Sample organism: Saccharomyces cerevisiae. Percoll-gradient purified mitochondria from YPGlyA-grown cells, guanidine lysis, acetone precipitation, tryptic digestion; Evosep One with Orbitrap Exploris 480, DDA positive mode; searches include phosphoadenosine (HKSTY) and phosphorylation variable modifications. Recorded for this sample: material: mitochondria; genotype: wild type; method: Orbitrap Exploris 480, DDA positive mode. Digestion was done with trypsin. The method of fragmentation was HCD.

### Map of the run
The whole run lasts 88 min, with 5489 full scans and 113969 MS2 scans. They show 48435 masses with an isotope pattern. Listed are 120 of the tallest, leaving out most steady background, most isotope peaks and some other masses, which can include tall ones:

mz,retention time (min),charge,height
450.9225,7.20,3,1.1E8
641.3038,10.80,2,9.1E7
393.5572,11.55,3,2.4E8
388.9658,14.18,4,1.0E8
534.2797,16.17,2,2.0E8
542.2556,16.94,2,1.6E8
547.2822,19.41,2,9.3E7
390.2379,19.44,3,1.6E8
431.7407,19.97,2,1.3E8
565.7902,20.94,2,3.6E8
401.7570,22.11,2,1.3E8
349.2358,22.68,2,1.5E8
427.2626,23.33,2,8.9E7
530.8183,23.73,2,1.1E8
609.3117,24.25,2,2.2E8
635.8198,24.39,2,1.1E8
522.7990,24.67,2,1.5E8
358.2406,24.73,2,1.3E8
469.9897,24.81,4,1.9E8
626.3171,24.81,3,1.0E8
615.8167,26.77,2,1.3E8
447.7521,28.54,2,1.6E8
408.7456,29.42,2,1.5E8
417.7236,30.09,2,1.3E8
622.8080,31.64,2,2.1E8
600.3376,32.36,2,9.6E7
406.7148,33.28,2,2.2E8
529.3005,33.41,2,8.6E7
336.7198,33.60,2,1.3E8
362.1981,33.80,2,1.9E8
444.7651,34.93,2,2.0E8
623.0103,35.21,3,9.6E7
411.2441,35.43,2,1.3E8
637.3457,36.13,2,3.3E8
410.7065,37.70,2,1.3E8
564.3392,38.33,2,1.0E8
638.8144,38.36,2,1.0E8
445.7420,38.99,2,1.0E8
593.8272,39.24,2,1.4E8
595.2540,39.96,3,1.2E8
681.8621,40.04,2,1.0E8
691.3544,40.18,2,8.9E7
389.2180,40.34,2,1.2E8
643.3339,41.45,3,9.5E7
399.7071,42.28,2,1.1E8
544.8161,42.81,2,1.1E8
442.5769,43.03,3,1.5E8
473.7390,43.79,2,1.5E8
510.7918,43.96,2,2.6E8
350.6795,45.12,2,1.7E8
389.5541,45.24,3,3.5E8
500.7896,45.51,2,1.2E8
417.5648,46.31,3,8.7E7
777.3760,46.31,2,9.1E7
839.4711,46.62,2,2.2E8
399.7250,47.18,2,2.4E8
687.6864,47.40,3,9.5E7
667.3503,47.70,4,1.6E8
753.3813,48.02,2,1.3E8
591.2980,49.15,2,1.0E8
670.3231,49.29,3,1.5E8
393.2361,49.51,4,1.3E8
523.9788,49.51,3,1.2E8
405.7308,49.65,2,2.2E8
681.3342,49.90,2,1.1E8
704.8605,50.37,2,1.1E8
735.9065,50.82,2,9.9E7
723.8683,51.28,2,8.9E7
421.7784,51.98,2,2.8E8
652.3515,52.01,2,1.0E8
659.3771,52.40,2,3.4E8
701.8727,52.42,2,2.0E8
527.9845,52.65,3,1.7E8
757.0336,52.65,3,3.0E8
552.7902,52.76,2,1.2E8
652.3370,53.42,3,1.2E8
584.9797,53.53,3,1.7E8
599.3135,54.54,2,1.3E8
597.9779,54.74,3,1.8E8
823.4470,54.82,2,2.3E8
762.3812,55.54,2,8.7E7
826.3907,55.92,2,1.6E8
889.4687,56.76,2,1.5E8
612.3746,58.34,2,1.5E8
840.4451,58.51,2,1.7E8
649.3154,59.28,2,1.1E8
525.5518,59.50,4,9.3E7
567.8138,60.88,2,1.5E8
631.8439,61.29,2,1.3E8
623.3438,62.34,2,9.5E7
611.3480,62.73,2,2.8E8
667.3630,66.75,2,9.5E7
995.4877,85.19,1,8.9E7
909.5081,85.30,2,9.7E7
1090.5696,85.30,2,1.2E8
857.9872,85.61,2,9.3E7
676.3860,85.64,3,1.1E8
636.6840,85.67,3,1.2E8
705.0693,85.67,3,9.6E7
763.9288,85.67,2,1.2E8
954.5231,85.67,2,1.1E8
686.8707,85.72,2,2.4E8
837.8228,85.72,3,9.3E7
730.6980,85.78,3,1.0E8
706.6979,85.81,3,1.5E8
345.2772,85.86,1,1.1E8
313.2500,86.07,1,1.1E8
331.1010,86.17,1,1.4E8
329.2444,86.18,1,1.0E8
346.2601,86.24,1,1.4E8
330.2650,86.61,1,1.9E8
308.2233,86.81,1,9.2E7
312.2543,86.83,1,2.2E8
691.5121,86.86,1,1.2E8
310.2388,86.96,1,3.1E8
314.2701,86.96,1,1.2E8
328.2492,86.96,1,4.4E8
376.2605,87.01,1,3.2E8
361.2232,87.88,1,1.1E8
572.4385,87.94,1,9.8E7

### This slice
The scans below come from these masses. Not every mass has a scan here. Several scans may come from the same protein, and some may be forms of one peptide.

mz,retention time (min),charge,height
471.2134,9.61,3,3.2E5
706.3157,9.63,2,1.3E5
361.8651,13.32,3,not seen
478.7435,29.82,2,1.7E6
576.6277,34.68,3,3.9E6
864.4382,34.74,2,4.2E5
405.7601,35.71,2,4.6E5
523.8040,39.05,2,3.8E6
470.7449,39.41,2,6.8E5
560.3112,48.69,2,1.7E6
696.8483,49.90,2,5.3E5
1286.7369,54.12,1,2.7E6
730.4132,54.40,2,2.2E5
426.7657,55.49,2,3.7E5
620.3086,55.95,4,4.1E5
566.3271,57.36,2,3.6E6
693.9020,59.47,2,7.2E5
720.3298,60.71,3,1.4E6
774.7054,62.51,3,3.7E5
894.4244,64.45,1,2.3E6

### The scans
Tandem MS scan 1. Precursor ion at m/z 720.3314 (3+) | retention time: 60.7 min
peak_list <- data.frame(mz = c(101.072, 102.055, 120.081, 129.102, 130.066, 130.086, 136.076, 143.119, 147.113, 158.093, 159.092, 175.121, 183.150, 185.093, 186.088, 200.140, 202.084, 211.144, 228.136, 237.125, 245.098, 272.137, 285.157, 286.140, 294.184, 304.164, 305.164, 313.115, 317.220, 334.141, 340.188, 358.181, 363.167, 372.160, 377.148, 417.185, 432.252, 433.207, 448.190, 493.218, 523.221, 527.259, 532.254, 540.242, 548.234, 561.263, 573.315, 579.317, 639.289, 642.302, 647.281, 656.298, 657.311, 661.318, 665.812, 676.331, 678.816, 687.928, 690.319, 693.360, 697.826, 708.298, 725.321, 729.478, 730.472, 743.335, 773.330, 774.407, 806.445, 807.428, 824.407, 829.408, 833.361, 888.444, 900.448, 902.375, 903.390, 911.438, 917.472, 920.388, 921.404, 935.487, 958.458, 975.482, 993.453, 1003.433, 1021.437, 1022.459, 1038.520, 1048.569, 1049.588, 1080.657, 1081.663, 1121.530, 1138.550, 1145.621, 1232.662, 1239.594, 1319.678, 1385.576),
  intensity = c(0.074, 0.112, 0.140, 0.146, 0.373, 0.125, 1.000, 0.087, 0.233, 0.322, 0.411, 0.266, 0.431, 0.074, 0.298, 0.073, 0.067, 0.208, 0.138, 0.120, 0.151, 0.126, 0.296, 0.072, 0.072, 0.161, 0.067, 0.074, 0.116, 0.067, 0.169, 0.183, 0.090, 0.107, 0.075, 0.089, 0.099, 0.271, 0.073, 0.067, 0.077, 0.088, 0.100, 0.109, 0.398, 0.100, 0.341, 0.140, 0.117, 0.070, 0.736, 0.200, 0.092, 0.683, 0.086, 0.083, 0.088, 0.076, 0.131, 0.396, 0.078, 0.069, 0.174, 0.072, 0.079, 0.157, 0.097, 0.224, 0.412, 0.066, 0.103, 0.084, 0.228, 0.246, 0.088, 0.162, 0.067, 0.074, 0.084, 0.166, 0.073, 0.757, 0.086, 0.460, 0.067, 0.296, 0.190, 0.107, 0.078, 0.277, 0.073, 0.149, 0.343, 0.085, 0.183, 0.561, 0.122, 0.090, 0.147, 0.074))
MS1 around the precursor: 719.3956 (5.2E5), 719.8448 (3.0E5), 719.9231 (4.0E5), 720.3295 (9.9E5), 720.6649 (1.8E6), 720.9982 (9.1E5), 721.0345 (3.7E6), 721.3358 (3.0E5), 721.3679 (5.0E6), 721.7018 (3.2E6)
Peak annotations: {"immonium E": 102.055, "immonium Y": 136.076, "y1-NH3": 158.093, "immonium W": 159.092, "y1": 175.121, "b2": 272.137, "y2": 304.164, "b6²⁺": 417.185, "y3": 433.207, "b4": 532.254, "y4": 548.234, "y9-NH3²⁺": 561.263, "b5": 647.281, "y5": 661.318, "y6": 774.407, "b6": 833.361, "y7": 888.444, "b7-H2O": 902.375, "b7": 920.388, "y8-NH3": 958.458, "y8": 975.482, "a8": 993.453, "b8-H2O": 1003.433, "b8": 1021.437, "y9-NH3": 1121.530, "y9": 1138.550, "y10": 1239.594, "b11": 1385.576}
Proposed peptide: RDPYDWSTYSNLIDEER (prob. 99%)
Protein: Mitochondrial transcription factor 1 (MTF1, P14908)

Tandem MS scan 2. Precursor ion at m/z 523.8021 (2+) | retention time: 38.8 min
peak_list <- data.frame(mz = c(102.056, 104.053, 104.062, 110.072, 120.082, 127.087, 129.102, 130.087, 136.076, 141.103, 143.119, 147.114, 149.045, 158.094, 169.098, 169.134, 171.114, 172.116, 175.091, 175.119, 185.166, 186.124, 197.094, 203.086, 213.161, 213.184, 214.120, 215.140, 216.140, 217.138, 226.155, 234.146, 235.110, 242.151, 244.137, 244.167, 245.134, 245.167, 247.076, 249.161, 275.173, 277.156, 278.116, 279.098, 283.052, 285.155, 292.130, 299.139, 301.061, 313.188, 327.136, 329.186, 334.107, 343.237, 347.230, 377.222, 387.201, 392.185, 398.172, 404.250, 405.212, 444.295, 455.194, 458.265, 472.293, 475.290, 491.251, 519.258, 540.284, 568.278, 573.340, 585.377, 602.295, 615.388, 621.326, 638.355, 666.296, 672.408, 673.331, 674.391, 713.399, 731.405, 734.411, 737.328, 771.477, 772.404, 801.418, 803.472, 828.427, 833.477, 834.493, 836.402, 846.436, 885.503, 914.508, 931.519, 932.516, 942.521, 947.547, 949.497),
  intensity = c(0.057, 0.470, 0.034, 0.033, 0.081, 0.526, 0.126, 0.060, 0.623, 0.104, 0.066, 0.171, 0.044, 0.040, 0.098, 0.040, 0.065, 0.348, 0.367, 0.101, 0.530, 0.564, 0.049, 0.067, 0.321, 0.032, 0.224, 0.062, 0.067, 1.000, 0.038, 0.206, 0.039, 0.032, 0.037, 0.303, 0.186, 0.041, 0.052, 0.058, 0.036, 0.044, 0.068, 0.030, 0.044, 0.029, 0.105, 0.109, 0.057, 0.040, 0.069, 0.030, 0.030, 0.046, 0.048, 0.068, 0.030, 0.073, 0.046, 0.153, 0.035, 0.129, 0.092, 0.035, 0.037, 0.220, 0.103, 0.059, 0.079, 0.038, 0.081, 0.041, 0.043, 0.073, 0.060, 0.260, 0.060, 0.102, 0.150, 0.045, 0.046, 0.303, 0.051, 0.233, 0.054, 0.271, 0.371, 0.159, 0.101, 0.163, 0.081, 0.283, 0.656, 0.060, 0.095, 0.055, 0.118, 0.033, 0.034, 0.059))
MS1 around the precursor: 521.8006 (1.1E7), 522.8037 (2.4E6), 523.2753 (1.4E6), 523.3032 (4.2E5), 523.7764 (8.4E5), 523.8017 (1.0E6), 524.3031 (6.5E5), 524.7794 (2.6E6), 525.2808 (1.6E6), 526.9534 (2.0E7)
Peak annotations: {"y1-H2O": 129.102, "y1-NH3": 130.087, "immonium Y": 136.076, "y1": 147.114, "a2": 186.124, "b2-NH3": 197.094, "b2": 214.120, "y2-H2O": 226.155, "y2": 244.167, "b3": 313.188, "y3": 343.237, "y4": 458.265, "y5": 621.326, "y6": 734.411, "y7": 833.477}
Proposed peptide: NVVLYDVPK (prob. 99%)
Protein: ATP-dependent RNA helicase MRH4, mitochondrial (MRH4, P53166)
Likely co-fragmented peptide: MLYYAGISK, charge 2, m/z 523.28; its peaks: y2 234.146, b2 245.134, y3 347.230, y4 404.250, y5 475.290, y6 638.355, y7 801.418, y8 914.508

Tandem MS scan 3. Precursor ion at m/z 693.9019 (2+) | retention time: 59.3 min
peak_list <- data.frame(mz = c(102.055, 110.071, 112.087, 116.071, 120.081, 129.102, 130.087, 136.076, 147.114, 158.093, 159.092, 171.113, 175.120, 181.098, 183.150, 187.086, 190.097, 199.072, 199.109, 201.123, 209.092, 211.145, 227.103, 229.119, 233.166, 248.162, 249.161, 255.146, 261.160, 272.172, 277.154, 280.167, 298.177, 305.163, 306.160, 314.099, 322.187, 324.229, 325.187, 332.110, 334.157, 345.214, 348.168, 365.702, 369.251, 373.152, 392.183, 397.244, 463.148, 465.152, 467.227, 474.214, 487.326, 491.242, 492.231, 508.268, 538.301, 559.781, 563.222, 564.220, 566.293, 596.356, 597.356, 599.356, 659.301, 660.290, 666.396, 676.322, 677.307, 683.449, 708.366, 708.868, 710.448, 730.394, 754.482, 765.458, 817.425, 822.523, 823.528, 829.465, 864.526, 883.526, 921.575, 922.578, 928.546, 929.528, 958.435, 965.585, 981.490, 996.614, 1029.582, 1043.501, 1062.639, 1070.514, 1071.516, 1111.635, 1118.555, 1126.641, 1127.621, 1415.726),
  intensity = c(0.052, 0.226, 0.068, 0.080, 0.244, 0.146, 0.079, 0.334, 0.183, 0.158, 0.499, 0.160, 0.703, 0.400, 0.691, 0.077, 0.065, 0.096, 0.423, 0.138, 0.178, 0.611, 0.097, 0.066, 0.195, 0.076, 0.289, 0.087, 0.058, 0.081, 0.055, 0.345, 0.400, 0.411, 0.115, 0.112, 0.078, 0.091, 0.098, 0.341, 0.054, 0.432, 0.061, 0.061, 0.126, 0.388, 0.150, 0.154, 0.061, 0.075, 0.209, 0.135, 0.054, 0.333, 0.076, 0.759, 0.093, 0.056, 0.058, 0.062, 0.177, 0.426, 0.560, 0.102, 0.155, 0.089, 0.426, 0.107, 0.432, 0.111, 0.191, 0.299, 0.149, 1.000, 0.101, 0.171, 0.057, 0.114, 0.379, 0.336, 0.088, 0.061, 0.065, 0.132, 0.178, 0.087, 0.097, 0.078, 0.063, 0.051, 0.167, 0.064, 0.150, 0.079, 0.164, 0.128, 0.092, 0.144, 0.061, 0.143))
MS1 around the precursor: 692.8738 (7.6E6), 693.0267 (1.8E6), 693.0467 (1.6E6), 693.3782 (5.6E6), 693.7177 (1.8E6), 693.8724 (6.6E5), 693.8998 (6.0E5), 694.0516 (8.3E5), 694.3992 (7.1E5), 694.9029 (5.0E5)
Peak annotations: {"immonium R-NH3": 112.087, "immonium F": 120.081, "y1-NH3": 158.093, "y1": 175.120, "a2": 233.166, "y2-NH3": 255.146, "b2": 261.160, "y2": 272.172, "y6²⁺": 365.702, "y6-CH4SO": 666.396, "y6": 730.394, "y7": 829.465, "y9-CH4SO": 965.585, "y9": 1029.582, "y10-CH4SO": 1062.639, "y10": 1126.641}
Proposed peptide: LFPTVVPIM[Oxidation]TPR (prob. 90%)
Protein: ATP-dependent RNA helicase MRH4, mitochondrial (MRH4, P53166)

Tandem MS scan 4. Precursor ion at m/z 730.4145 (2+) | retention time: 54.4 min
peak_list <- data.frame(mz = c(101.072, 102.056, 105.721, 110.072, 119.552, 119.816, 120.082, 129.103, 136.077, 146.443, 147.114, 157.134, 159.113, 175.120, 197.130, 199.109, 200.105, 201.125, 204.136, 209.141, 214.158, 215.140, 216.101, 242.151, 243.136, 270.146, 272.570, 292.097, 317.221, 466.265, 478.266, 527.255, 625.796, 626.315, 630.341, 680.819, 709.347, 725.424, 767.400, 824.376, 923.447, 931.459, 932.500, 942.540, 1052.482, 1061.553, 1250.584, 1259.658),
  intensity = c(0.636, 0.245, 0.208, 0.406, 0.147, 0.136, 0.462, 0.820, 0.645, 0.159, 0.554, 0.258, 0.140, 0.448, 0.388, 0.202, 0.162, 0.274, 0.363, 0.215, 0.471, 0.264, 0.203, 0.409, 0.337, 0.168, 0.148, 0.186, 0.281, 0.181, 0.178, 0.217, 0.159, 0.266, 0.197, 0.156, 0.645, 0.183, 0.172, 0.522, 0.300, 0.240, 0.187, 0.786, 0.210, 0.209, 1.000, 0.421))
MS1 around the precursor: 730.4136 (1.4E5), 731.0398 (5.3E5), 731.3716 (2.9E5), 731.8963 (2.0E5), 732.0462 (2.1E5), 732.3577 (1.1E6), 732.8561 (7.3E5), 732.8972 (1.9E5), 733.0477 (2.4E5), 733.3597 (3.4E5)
Peak annotations: {"immonium E": 102.056, "immonium F": 120.082, "y1-H2O": 129.103, "y1": 147.114, "y2": 204.136, "y3": 317.221, "b8": 931.459, "y9": 942.540}
Proposed peptide: KFEIPDSNIVIGK (prob. 90%)
Protein: ATP-dependent RNA helicase MRH4, mitochondrial (MRH4, P53166)

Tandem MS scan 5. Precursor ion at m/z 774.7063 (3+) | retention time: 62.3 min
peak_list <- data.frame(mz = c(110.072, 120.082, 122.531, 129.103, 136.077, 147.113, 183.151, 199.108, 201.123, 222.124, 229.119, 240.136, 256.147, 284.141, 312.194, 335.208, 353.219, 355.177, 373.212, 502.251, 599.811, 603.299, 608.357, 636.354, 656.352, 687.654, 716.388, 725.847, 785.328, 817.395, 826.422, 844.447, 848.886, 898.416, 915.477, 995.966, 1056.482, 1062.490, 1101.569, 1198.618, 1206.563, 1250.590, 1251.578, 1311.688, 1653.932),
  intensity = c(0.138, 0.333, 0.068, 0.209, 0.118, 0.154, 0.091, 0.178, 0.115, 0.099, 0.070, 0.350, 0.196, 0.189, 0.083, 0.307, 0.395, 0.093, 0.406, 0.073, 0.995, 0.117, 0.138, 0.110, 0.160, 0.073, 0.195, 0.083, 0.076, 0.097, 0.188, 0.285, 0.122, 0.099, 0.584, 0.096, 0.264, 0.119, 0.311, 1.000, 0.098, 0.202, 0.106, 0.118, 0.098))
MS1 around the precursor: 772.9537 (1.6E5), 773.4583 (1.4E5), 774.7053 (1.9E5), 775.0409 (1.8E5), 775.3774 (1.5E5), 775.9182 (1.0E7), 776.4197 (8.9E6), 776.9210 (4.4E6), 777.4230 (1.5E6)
Peak annotations: {"immonium H": 110.072, "immonium F": 120.082, "immonium Y": 136.077, "b2": 199.108, "b3": 312.194, "y13²⁺": 725.847, "y15²⁺": 848.886, "y16²⁺": 898.416, "y9": 1056.482, "y19²⁺": 1062.490, "y11": 1250.590}
Proposed peptide: TPLNTVMDSLGHGGQQYFNSR (prob. 90%)
Protein: Mitochondrial transcription factor 1 (MTF1, P14908)

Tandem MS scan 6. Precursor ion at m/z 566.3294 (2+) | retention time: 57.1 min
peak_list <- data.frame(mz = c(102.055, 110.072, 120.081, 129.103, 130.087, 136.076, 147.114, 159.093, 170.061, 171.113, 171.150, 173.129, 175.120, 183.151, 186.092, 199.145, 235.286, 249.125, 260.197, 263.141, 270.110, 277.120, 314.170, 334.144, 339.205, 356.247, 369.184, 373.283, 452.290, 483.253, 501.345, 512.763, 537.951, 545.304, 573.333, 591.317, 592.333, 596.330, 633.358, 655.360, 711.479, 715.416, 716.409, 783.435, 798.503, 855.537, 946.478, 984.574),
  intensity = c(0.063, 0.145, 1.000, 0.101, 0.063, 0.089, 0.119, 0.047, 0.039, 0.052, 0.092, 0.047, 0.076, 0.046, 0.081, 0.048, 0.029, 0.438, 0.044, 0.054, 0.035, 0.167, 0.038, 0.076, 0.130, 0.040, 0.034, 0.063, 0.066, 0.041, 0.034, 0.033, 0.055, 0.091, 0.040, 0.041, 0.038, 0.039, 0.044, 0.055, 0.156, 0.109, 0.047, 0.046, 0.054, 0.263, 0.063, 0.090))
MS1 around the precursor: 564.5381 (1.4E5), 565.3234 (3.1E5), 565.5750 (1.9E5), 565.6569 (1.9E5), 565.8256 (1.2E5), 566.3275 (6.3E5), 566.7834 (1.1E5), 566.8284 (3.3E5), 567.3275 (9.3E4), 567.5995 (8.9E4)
Peak annotations: {"immonium E": 102.055, "immonium F": 120.081, "y1-H2O": 129.103, "y1-NH3": 130.087, "y1": 147.114, "a2": 249.125, "y2": 260.197, "b2": 277.120, "b3": 334.144, "internal-PLQ": 339.205, "y6²⁺": 356.247, "y3": 373.283, "internal-PLQI": 452.290, "y4": 501.345, "y6": 711.479, "y7": 798.503, "y8": 855.537, "y9": 984.574}
Proposed peptide: FEGSPLQILK (prob. 99%)
Protein: Mitochondrial transcription factor 1 (MTF1, P14908)

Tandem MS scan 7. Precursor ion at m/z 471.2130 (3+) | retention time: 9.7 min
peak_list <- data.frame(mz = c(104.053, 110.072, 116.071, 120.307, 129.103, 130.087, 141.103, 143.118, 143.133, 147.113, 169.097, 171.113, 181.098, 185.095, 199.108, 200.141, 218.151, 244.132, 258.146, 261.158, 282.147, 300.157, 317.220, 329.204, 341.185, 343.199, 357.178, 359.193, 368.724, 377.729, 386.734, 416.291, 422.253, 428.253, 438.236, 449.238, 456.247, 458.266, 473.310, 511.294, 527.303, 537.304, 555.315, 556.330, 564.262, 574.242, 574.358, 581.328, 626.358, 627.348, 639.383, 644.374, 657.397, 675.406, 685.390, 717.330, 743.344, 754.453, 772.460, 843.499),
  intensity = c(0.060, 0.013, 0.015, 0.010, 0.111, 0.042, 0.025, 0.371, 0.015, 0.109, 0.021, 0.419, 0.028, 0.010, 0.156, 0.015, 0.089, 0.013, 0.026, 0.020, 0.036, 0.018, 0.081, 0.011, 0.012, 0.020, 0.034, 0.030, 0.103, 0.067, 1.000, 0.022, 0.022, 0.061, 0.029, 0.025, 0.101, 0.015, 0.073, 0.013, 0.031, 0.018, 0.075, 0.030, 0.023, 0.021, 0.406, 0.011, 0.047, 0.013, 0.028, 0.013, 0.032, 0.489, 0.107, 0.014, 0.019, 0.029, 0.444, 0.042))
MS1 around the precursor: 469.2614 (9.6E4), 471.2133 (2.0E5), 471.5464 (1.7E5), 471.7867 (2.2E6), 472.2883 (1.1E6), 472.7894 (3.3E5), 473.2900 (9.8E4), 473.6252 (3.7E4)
Peak annotations: {"immonium M": 104.053, "y1-H2O": 129.103, "y1-NH3": 130.087, "y1": 147.113, "b2": 244.132, "y2": 261.158, "b3": 343.199, "y4": 449.238, "y5": 564.262, "b6": 717.330}
Proposed peptide: KDVEMNMDSTNK (prob. 90%)
Protein: ATP-dependent RNA helicase MRH4, mitochondrial (MRH4, P53166)
Likely co-fragmented peptide: VAPTTGVVAK, charge 2, m/z 471.79; its peaks: b2 171.113, y2 218.151, y3 317.220, y4 416.291, y5 473.310, y6 574.358, b7 626.358, y7 675.406, y8 772.460, y9 843.499

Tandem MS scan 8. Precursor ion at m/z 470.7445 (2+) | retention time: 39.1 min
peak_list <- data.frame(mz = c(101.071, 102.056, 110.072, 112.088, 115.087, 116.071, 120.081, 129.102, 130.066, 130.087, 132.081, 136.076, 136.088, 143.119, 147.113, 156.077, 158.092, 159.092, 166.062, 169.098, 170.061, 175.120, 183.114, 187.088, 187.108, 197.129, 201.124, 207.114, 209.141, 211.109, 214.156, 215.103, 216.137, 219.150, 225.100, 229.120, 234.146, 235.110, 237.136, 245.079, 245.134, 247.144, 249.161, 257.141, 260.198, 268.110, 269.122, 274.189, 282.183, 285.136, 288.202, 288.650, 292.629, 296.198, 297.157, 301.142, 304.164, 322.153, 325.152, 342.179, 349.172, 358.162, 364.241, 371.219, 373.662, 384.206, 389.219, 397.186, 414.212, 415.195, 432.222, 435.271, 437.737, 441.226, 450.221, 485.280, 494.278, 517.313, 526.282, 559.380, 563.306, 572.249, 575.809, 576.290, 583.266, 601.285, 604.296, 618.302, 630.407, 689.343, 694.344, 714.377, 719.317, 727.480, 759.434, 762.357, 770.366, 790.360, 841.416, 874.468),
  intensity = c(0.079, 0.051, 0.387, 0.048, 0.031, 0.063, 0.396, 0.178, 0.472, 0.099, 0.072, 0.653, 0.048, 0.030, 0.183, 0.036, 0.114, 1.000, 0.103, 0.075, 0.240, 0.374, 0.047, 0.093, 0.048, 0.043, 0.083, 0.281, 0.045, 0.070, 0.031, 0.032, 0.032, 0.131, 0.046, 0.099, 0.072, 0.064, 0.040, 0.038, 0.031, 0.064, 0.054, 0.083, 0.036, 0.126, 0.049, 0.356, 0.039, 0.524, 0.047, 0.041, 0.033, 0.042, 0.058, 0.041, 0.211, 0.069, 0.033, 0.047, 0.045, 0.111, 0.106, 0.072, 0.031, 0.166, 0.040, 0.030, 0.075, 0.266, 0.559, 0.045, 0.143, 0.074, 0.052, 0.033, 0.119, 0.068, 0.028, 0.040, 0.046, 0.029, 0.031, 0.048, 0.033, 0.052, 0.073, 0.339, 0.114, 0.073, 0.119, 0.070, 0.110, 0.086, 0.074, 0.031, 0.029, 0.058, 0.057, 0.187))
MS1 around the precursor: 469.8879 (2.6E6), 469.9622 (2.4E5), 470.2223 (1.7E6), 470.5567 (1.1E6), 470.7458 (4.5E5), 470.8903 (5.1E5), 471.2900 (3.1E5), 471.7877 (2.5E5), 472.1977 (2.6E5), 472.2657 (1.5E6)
Peak annotations: {"immonium F": 120.081, "y1-H2O": 129.102, "y1-NH3": 130.087, "y1": 147.113, "y2-H2O": 216.137, "a2": 219.150, "y2": 234.146, "b2": 247.144, "y3": 349.172, "y4": 450.221, "y5": 563.306, "y6": 694.344, "y7": 841.416}
Proposed peptide: VFMLTDSK (prob. 90%)
Protein: ATP-dependent RNA helicase MRH4, mitochondrial (MRH4, P53166)
Likely co-fragmented peptide: FHVGYDAWQER, charge 3, m/z 469.89; its peaks: y1 175.120, b2 285.136, y2 304.164, b3 384.206, y3 432.222, b4 441.226, y4 618.302, y5 689.343, b6 719.317

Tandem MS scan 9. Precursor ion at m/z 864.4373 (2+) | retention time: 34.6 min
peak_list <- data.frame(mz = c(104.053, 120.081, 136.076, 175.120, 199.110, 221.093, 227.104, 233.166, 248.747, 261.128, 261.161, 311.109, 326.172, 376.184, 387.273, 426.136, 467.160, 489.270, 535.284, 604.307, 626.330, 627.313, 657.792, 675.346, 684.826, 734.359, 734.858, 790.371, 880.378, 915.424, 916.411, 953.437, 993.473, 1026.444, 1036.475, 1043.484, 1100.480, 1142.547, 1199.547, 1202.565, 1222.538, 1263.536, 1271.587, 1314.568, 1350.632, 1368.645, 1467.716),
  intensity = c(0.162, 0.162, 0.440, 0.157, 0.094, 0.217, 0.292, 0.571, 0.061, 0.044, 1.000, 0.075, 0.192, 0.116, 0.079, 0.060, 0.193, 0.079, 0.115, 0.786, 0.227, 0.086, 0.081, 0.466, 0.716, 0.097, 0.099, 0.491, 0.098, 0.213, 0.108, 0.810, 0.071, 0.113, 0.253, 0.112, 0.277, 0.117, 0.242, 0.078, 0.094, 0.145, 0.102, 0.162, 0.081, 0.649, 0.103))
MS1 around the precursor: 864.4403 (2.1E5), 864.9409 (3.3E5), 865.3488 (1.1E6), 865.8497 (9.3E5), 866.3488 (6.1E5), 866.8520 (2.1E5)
Peak annotations: {"immonium F": 120.081, "internal-PE-CO": 199.110, "internal-PE": 227.104, "a2": 233.166, "b2": 261.161, "internal-VPE": 326.172, "y3": 376.184, "y4": 489.270, "y5": 626.330, "y12²⁺": 684.826, "y13²⁺": 734.359, "y13²⁺+i": 734.858, "y8": 915.424, "y9-NH3": 1026.444, "y9": 1043.484, "y10": 1142.547, "y11": 1271.587, "y12-H2O": 1350.632, "y12": 1368.645, "y13": 1467.716}
Proposed peptide: IFVPEVQSSDHINDK (prob. 99%)
Protein: Mitochondrial transcription factor 1 (MTF1, P14908)

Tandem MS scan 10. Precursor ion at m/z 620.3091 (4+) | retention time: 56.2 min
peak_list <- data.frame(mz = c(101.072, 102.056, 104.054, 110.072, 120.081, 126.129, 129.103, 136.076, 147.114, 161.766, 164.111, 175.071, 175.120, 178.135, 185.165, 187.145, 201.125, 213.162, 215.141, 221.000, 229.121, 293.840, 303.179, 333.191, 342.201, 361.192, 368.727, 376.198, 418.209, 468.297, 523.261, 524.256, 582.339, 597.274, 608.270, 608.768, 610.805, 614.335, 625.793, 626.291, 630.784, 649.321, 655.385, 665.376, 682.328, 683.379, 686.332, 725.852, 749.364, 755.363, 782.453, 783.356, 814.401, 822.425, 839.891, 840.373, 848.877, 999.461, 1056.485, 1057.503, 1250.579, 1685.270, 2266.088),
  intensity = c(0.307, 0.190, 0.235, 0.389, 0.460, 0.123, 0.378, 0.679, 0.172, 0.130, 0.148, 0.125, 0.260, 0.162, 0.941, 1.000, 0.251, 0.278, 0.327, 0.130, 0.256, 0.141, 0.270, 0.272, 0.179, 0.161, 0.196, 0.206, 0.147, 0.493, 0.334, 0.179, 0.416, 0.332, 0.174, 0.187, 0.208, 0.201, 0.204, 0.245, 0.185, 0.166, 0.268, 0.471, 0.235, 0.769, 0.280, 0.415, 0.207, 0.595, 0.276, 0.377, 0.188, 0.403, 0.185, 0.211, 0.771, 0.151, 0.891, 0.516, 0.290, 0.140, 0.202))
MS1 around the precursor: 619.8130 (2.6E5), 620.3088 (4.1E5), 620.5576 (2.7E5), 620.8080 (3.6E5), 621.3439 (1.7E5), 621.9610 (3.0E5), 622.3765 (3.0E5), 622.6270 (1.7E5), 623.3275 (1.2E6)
Relative to scan 5, this peptide measures about 156.11 Da heavier. Shared peaks include scan 5's y9, y11, y13²⁺ and y15²⁺. Shifted by that mass: scan 5's b3 to 468.297 (b4 here).
Peak annotations: {"immonium Q": 101.072, "immonium M": 104.054, "immonium H": 110.072, "immonium F": 120.081, "immonium Y": 136.076, "y1": 175.120, "internal-TV": 201.125, "b6-H2O²⁺": 333.191, "b6²⁺": 342.201, "y3": 376.198, "b4": 468.297, "y4": 523.261, "b5": 582.339, "y10²⁺": 597.274, "y11²⁺": 625.793, "y11²⁺+i": 626.291, "b6-H2O": 665.376, "y12²⁺": 682.328, "b6": 683.379, "y5": 686.332, "y13²⁺": 725.852, "b7": 782.453, "y14²⁺": 783.356, "y15-NH3²⁺": 840.373, "y15²⁺": 848.877, "y8": 999.461, "y9": 1056.485, "y11": 1250.579}
Proposed peptide: RTPLNTVMDSLGHGGQQYFNSR (prob. 99%)
Protein: Mitochondrial transcription factor 1 (MTF1, P14908)

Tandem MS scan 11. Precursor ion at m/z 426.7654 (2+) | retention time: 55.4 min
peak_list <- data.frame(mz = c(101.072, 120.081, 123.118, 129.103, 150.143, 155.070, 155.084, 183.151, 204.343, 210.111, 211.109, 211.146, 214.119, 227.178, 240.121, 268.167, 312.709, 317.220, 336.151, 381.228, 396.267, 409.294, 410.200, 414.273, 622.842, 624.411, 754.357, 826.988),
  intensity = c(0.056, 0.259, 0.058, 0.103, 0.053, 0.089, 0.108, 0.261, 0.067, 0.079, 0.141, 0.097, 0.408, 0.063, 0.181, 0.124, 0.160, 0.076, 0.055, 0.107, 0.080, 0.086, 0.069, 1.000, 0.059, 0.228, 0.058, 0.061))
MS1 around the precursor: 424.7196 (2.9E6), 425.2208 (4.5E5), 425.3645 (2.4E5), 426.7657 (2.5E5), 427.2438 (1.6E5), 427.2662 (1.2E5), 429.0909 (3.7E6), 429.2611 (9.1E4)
Peak annotations: {"y1-H2O": 129.103, "b2-H2O": 211.109, "internal-IPG": 268.167, "y6²⁺": 312.709, "y3": 317.220, "y4": 414.273, "y6": 624.411}
Proposed peptide: [Acetyl]-SVPIPGIK (prob. 90%)
Protein: Mitochondrial transcription factor 1 (MTF1, P14908)

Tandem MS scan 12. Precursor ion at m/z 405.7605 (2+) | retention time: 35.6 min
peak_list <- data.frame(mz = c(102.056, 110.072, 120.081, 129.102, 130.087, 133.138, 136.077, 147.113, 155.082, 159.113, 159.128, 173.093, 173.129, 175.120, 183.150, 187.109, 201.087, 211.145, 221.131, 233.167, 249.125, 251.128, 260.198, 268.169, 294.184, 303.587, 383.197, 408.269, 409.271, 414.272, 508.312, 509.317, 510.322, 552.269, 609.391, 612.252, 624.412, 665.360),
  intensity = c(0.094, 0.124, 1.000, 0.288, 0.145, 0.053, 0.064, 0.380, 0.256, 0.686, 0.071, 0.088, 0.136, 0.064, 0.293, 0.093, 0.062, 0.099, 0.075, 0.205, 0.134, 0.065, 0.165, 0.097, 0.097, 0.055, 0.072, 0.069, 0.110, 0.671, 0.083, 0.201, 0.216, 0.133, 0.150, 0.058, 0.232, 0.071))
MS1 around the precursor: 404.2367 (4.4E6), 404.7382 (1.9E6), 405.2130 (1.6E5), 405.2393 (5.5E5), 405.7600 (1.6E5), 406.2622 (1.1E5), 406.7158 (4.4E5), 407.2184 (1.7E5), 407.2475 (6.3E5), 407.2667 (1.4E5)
Peak annotations: {"y1-H2O": 129.102, "y1-NH3": 130.087, "y1": 147.113, "a2": 159.113, "b2": 187.109, "y2": 260.198, "internal-IPG": 268.169, "y4": 414.272, "y5-NH3": 510.322, "y6": 624.412}
Proposed peptide: SVPIPGIK (prob. 95%)
Protein: Mitochondrial transcription factor 1 (MTF1, P14908)

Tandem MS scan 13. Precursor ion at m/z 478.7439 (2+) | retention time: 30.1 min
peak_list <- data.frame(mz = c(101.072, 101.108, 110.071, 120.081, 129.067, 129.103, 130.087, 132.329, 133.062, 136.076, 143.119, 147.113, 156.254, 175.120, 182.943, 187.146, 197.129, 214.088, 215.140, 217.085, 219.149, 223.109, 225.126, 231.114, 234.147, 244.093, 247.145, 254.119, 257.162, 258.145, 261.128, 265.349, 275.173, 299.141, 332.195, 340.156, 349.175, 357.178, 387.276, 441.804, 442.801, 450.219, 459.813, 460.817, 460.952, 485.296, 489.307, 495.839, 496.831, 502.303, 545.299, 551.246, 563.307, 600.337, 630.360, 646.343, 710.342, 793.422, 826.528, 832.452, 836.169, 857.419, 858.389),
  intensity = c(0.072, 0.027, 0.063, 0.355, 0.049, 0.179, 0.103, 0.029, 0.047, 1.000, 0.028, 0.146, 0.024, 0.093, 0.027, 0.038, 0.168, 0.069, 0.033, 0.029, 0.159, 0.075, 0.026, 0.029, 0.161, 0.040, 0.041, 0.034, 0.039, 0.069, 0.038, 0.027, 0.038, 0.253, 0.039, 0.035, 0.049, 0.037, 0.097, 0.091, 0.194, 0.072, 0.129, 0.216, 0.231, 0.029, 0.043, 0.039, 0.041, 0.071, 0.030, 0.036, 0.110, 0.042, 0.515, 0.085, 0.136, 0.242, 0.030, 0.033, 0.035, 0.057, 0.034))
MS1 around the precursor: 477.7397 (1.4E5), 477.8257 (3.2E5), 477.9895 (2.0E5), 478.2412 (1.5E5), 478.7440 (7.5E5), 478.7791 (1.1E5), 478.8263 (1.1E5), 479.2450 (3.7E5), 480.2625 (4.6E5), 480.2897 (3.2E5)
Relative to scan 8, the neutral mass is about 16.00 Da heavier. The peaks in common include that scan's b2, y1, y2, y3, y4 and y5. Shifted by that mass: scan 8's y6 to 710.342, y7 to 857.419.
Peak annotations: {"immonium K": 101.108, "immonium F": 120.081, "y1-H2O": 129.103, "y1-NH3": 130.087, "y1": 147.113, "a2": 219.149, "y2": 234.147, "b2": 247.145, "y3": 349.175, "y4": 450.219, "y5-H2O": 545.299, "y5": 563.307, "y6-CH4SO": 646.343, "y6": 710.342, "y7": 857.419}
Proposed peptide: VFM[Oxidation]LTDSK (prob. 99%)
Protein: ATP-dependent RNA helicase MRH4, mitochondrial (MRH4, P53166)

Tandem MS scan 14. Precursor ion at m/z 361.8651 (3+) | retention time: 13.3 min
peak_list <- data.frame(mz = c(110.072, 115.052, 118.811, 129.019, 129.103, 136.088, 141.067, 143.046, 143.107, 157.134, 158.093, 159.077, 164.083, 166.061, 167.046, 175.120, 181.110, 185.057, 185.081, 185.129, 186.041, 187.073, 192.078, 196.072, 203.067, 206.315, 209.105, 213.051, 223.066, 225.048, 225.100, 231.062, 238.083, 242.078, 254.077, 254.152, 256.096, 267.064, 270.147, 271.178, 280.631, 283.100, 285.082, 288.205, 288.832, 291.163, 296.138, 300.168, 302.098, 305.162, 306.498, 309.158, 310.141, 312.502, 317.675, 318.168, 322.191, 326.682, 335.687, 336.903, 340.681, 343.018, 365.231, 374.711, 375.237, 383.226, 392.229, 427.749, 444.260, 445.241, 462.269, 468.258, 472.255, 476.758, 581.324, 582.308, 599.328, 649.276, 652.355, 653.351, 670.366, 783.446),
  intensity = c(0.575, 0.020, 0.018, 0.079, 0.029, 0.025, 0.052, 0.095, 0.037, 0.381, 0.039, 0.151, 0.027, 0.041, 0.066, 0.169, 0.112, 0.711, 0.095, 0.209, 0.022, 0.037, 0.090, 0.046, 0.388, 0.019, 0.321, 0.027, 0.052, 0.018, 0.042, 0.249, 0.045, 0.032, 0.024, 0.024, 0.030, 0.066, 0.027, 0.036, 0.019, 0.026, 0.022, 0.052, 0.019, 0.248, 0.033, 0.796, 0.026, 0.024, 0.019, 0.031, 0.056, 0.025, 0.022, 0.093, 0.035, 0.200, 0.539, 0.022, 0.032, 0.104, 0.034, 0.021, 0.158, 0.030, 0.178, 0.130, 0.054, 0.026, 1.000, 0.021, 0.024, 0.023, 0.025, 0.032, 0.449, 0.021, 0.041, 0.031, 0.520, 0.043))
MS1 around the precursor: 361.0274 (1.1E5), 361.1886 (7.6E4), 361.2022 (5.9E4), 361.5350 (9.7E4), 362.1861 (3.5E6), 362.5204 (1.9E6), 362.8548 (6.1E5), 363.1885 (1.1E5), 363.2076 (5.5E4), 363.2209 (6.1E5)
Peak annotations: {"y1-H2O": 129.103, "y4²⁺": 254.152, "y5²⁺": 335.687, "y6²⁺": 392.229, "y7-NH3²⁺": 476.758, "y5-NH3": 653.351, "y5": 670.366, "y6": 783.446}
Proposed peptide: NWLYRFGK (prob. 80%) or anything else (prob. 20%)
Protein: Mitochondrial transcription factor 1 (MTF1, P14908), if the peptide is right
Likely co-fragmented peptide: DDALAHSSIR, charge 3, m/z 362.19; its peaks: y1 175.120, b2 231.062, b3 302.098, y3 375.237, y4 462.269, y5 599.328

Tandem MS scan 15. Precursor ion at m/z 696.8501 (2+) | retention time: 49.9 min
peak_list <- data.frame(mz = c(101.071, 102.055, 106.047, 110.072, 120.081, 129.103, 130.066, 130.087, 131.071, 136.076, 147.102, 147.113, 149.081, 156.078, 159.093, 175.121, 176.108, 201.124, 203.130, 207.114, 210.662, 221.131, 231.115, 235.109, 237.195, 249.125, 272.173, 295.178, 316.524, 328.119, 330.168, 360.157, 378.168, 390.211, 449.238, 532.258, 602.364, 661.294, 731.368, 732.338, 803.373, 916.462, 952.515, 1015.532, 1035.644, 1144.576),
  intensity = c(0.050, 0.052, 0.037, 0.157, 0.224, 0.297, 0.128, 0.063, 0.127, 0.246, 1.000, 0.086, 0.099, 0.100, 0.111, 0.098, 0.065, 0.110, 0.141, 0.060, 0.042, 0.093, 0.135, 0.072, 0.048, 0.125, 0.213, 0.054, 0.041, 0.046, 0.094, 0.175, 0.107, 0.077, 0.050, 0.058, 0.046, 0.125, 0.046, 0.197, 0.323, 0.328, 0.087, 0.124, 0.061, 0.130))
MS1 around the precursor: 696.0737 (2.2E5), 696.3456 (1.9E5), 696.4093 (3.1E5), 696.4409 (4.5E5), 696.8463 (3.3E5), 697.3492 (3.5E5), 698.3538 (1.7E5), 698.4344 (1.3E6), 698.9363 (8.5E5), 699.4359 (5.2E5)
Peak annotations: {"immonium E": 102.055, "immonium F": 120.081, "y1": 175.121, "a2": 221.131, "b2-H2O": 231.115, "b2": 249.125, "y2": 272.173, "internal-TEV": 330.168, "b3-H2O": 360.157, "b3": 378.168, "y4": 532.258, "y5": 661.294, "y6": 732.338, "y7": 803.373, "y8": 916.462, "y9": 1015.532, "y10": 1144.576}
Proposed peptide: FTEVLAAEMEPR (prob. 99%)
Protein: 3-oxoacyl-[acyl-carrier-protein] reductase (OAR1, P35731)

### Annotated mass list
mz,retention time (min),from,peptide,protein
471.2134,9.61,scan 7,KDVEMNMDSTNK,MRH4
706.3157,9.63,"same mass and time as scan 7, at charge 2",KDVEMNMDSTNK,MRH4
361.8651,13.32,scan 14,NWLYRFGK (uncertain),"MTF1, if the peptide is right"
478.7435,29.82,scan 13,VFM[Oxidation]LTDSK,MRH4
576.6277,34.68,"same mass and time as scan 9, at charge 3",IFVPEVQSSDHINDK,MTF1
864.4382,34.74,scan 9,IFVPEVQSSDHINDK,MTF1
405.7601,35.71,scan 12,SVPIPGIK,MTF1
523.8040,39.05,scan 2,NVVLYDVPK,MRH4
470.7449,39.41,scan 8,VFMLTDSK,MRH4
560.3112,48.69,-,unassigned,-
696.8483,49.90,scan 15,FTEVLAAEMEPR,OAR1
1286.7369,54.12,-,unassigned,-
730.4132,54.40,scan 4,KFEIPDSNIVIGK,MRH4
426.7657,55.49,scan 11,[Acetyl]-SVPIPGIK,MTF1
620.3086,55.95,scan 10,RTPLNTVMDSLGHGGQQYFNSR,MTF1
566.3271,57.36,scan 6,FEGSPLQILK,MTF1
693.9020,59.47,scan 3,LFPTVVPIM[Oxidation]TPR,MRH4
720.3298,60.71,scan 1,RDPYDWSTYSNLIDEER,MTF1
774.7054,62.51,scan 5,TPLNTVMDSLGHGGQQYFNSR,MTF1
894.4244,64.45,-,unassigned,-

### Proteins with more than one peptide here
- Scans 1, 5, 6, 9, 10, 11 and 12: 6 peptides of Mitochondrial transcription factor 1 (MTF1, P14908). These scans cover residues 2-9, 90-131 and 271-292 of its 341 residues. Scan 14 may belong here too.
- Scans 2, 3, 4, 7, 8 and 13: 5 peptides of ATP-dependent RNA helicase MRH4, mitochondrial (MRH4, P53166). These scans cover residues 81-92, 332-343, 458-470, 506-514 and 535-542 of its 561 residues.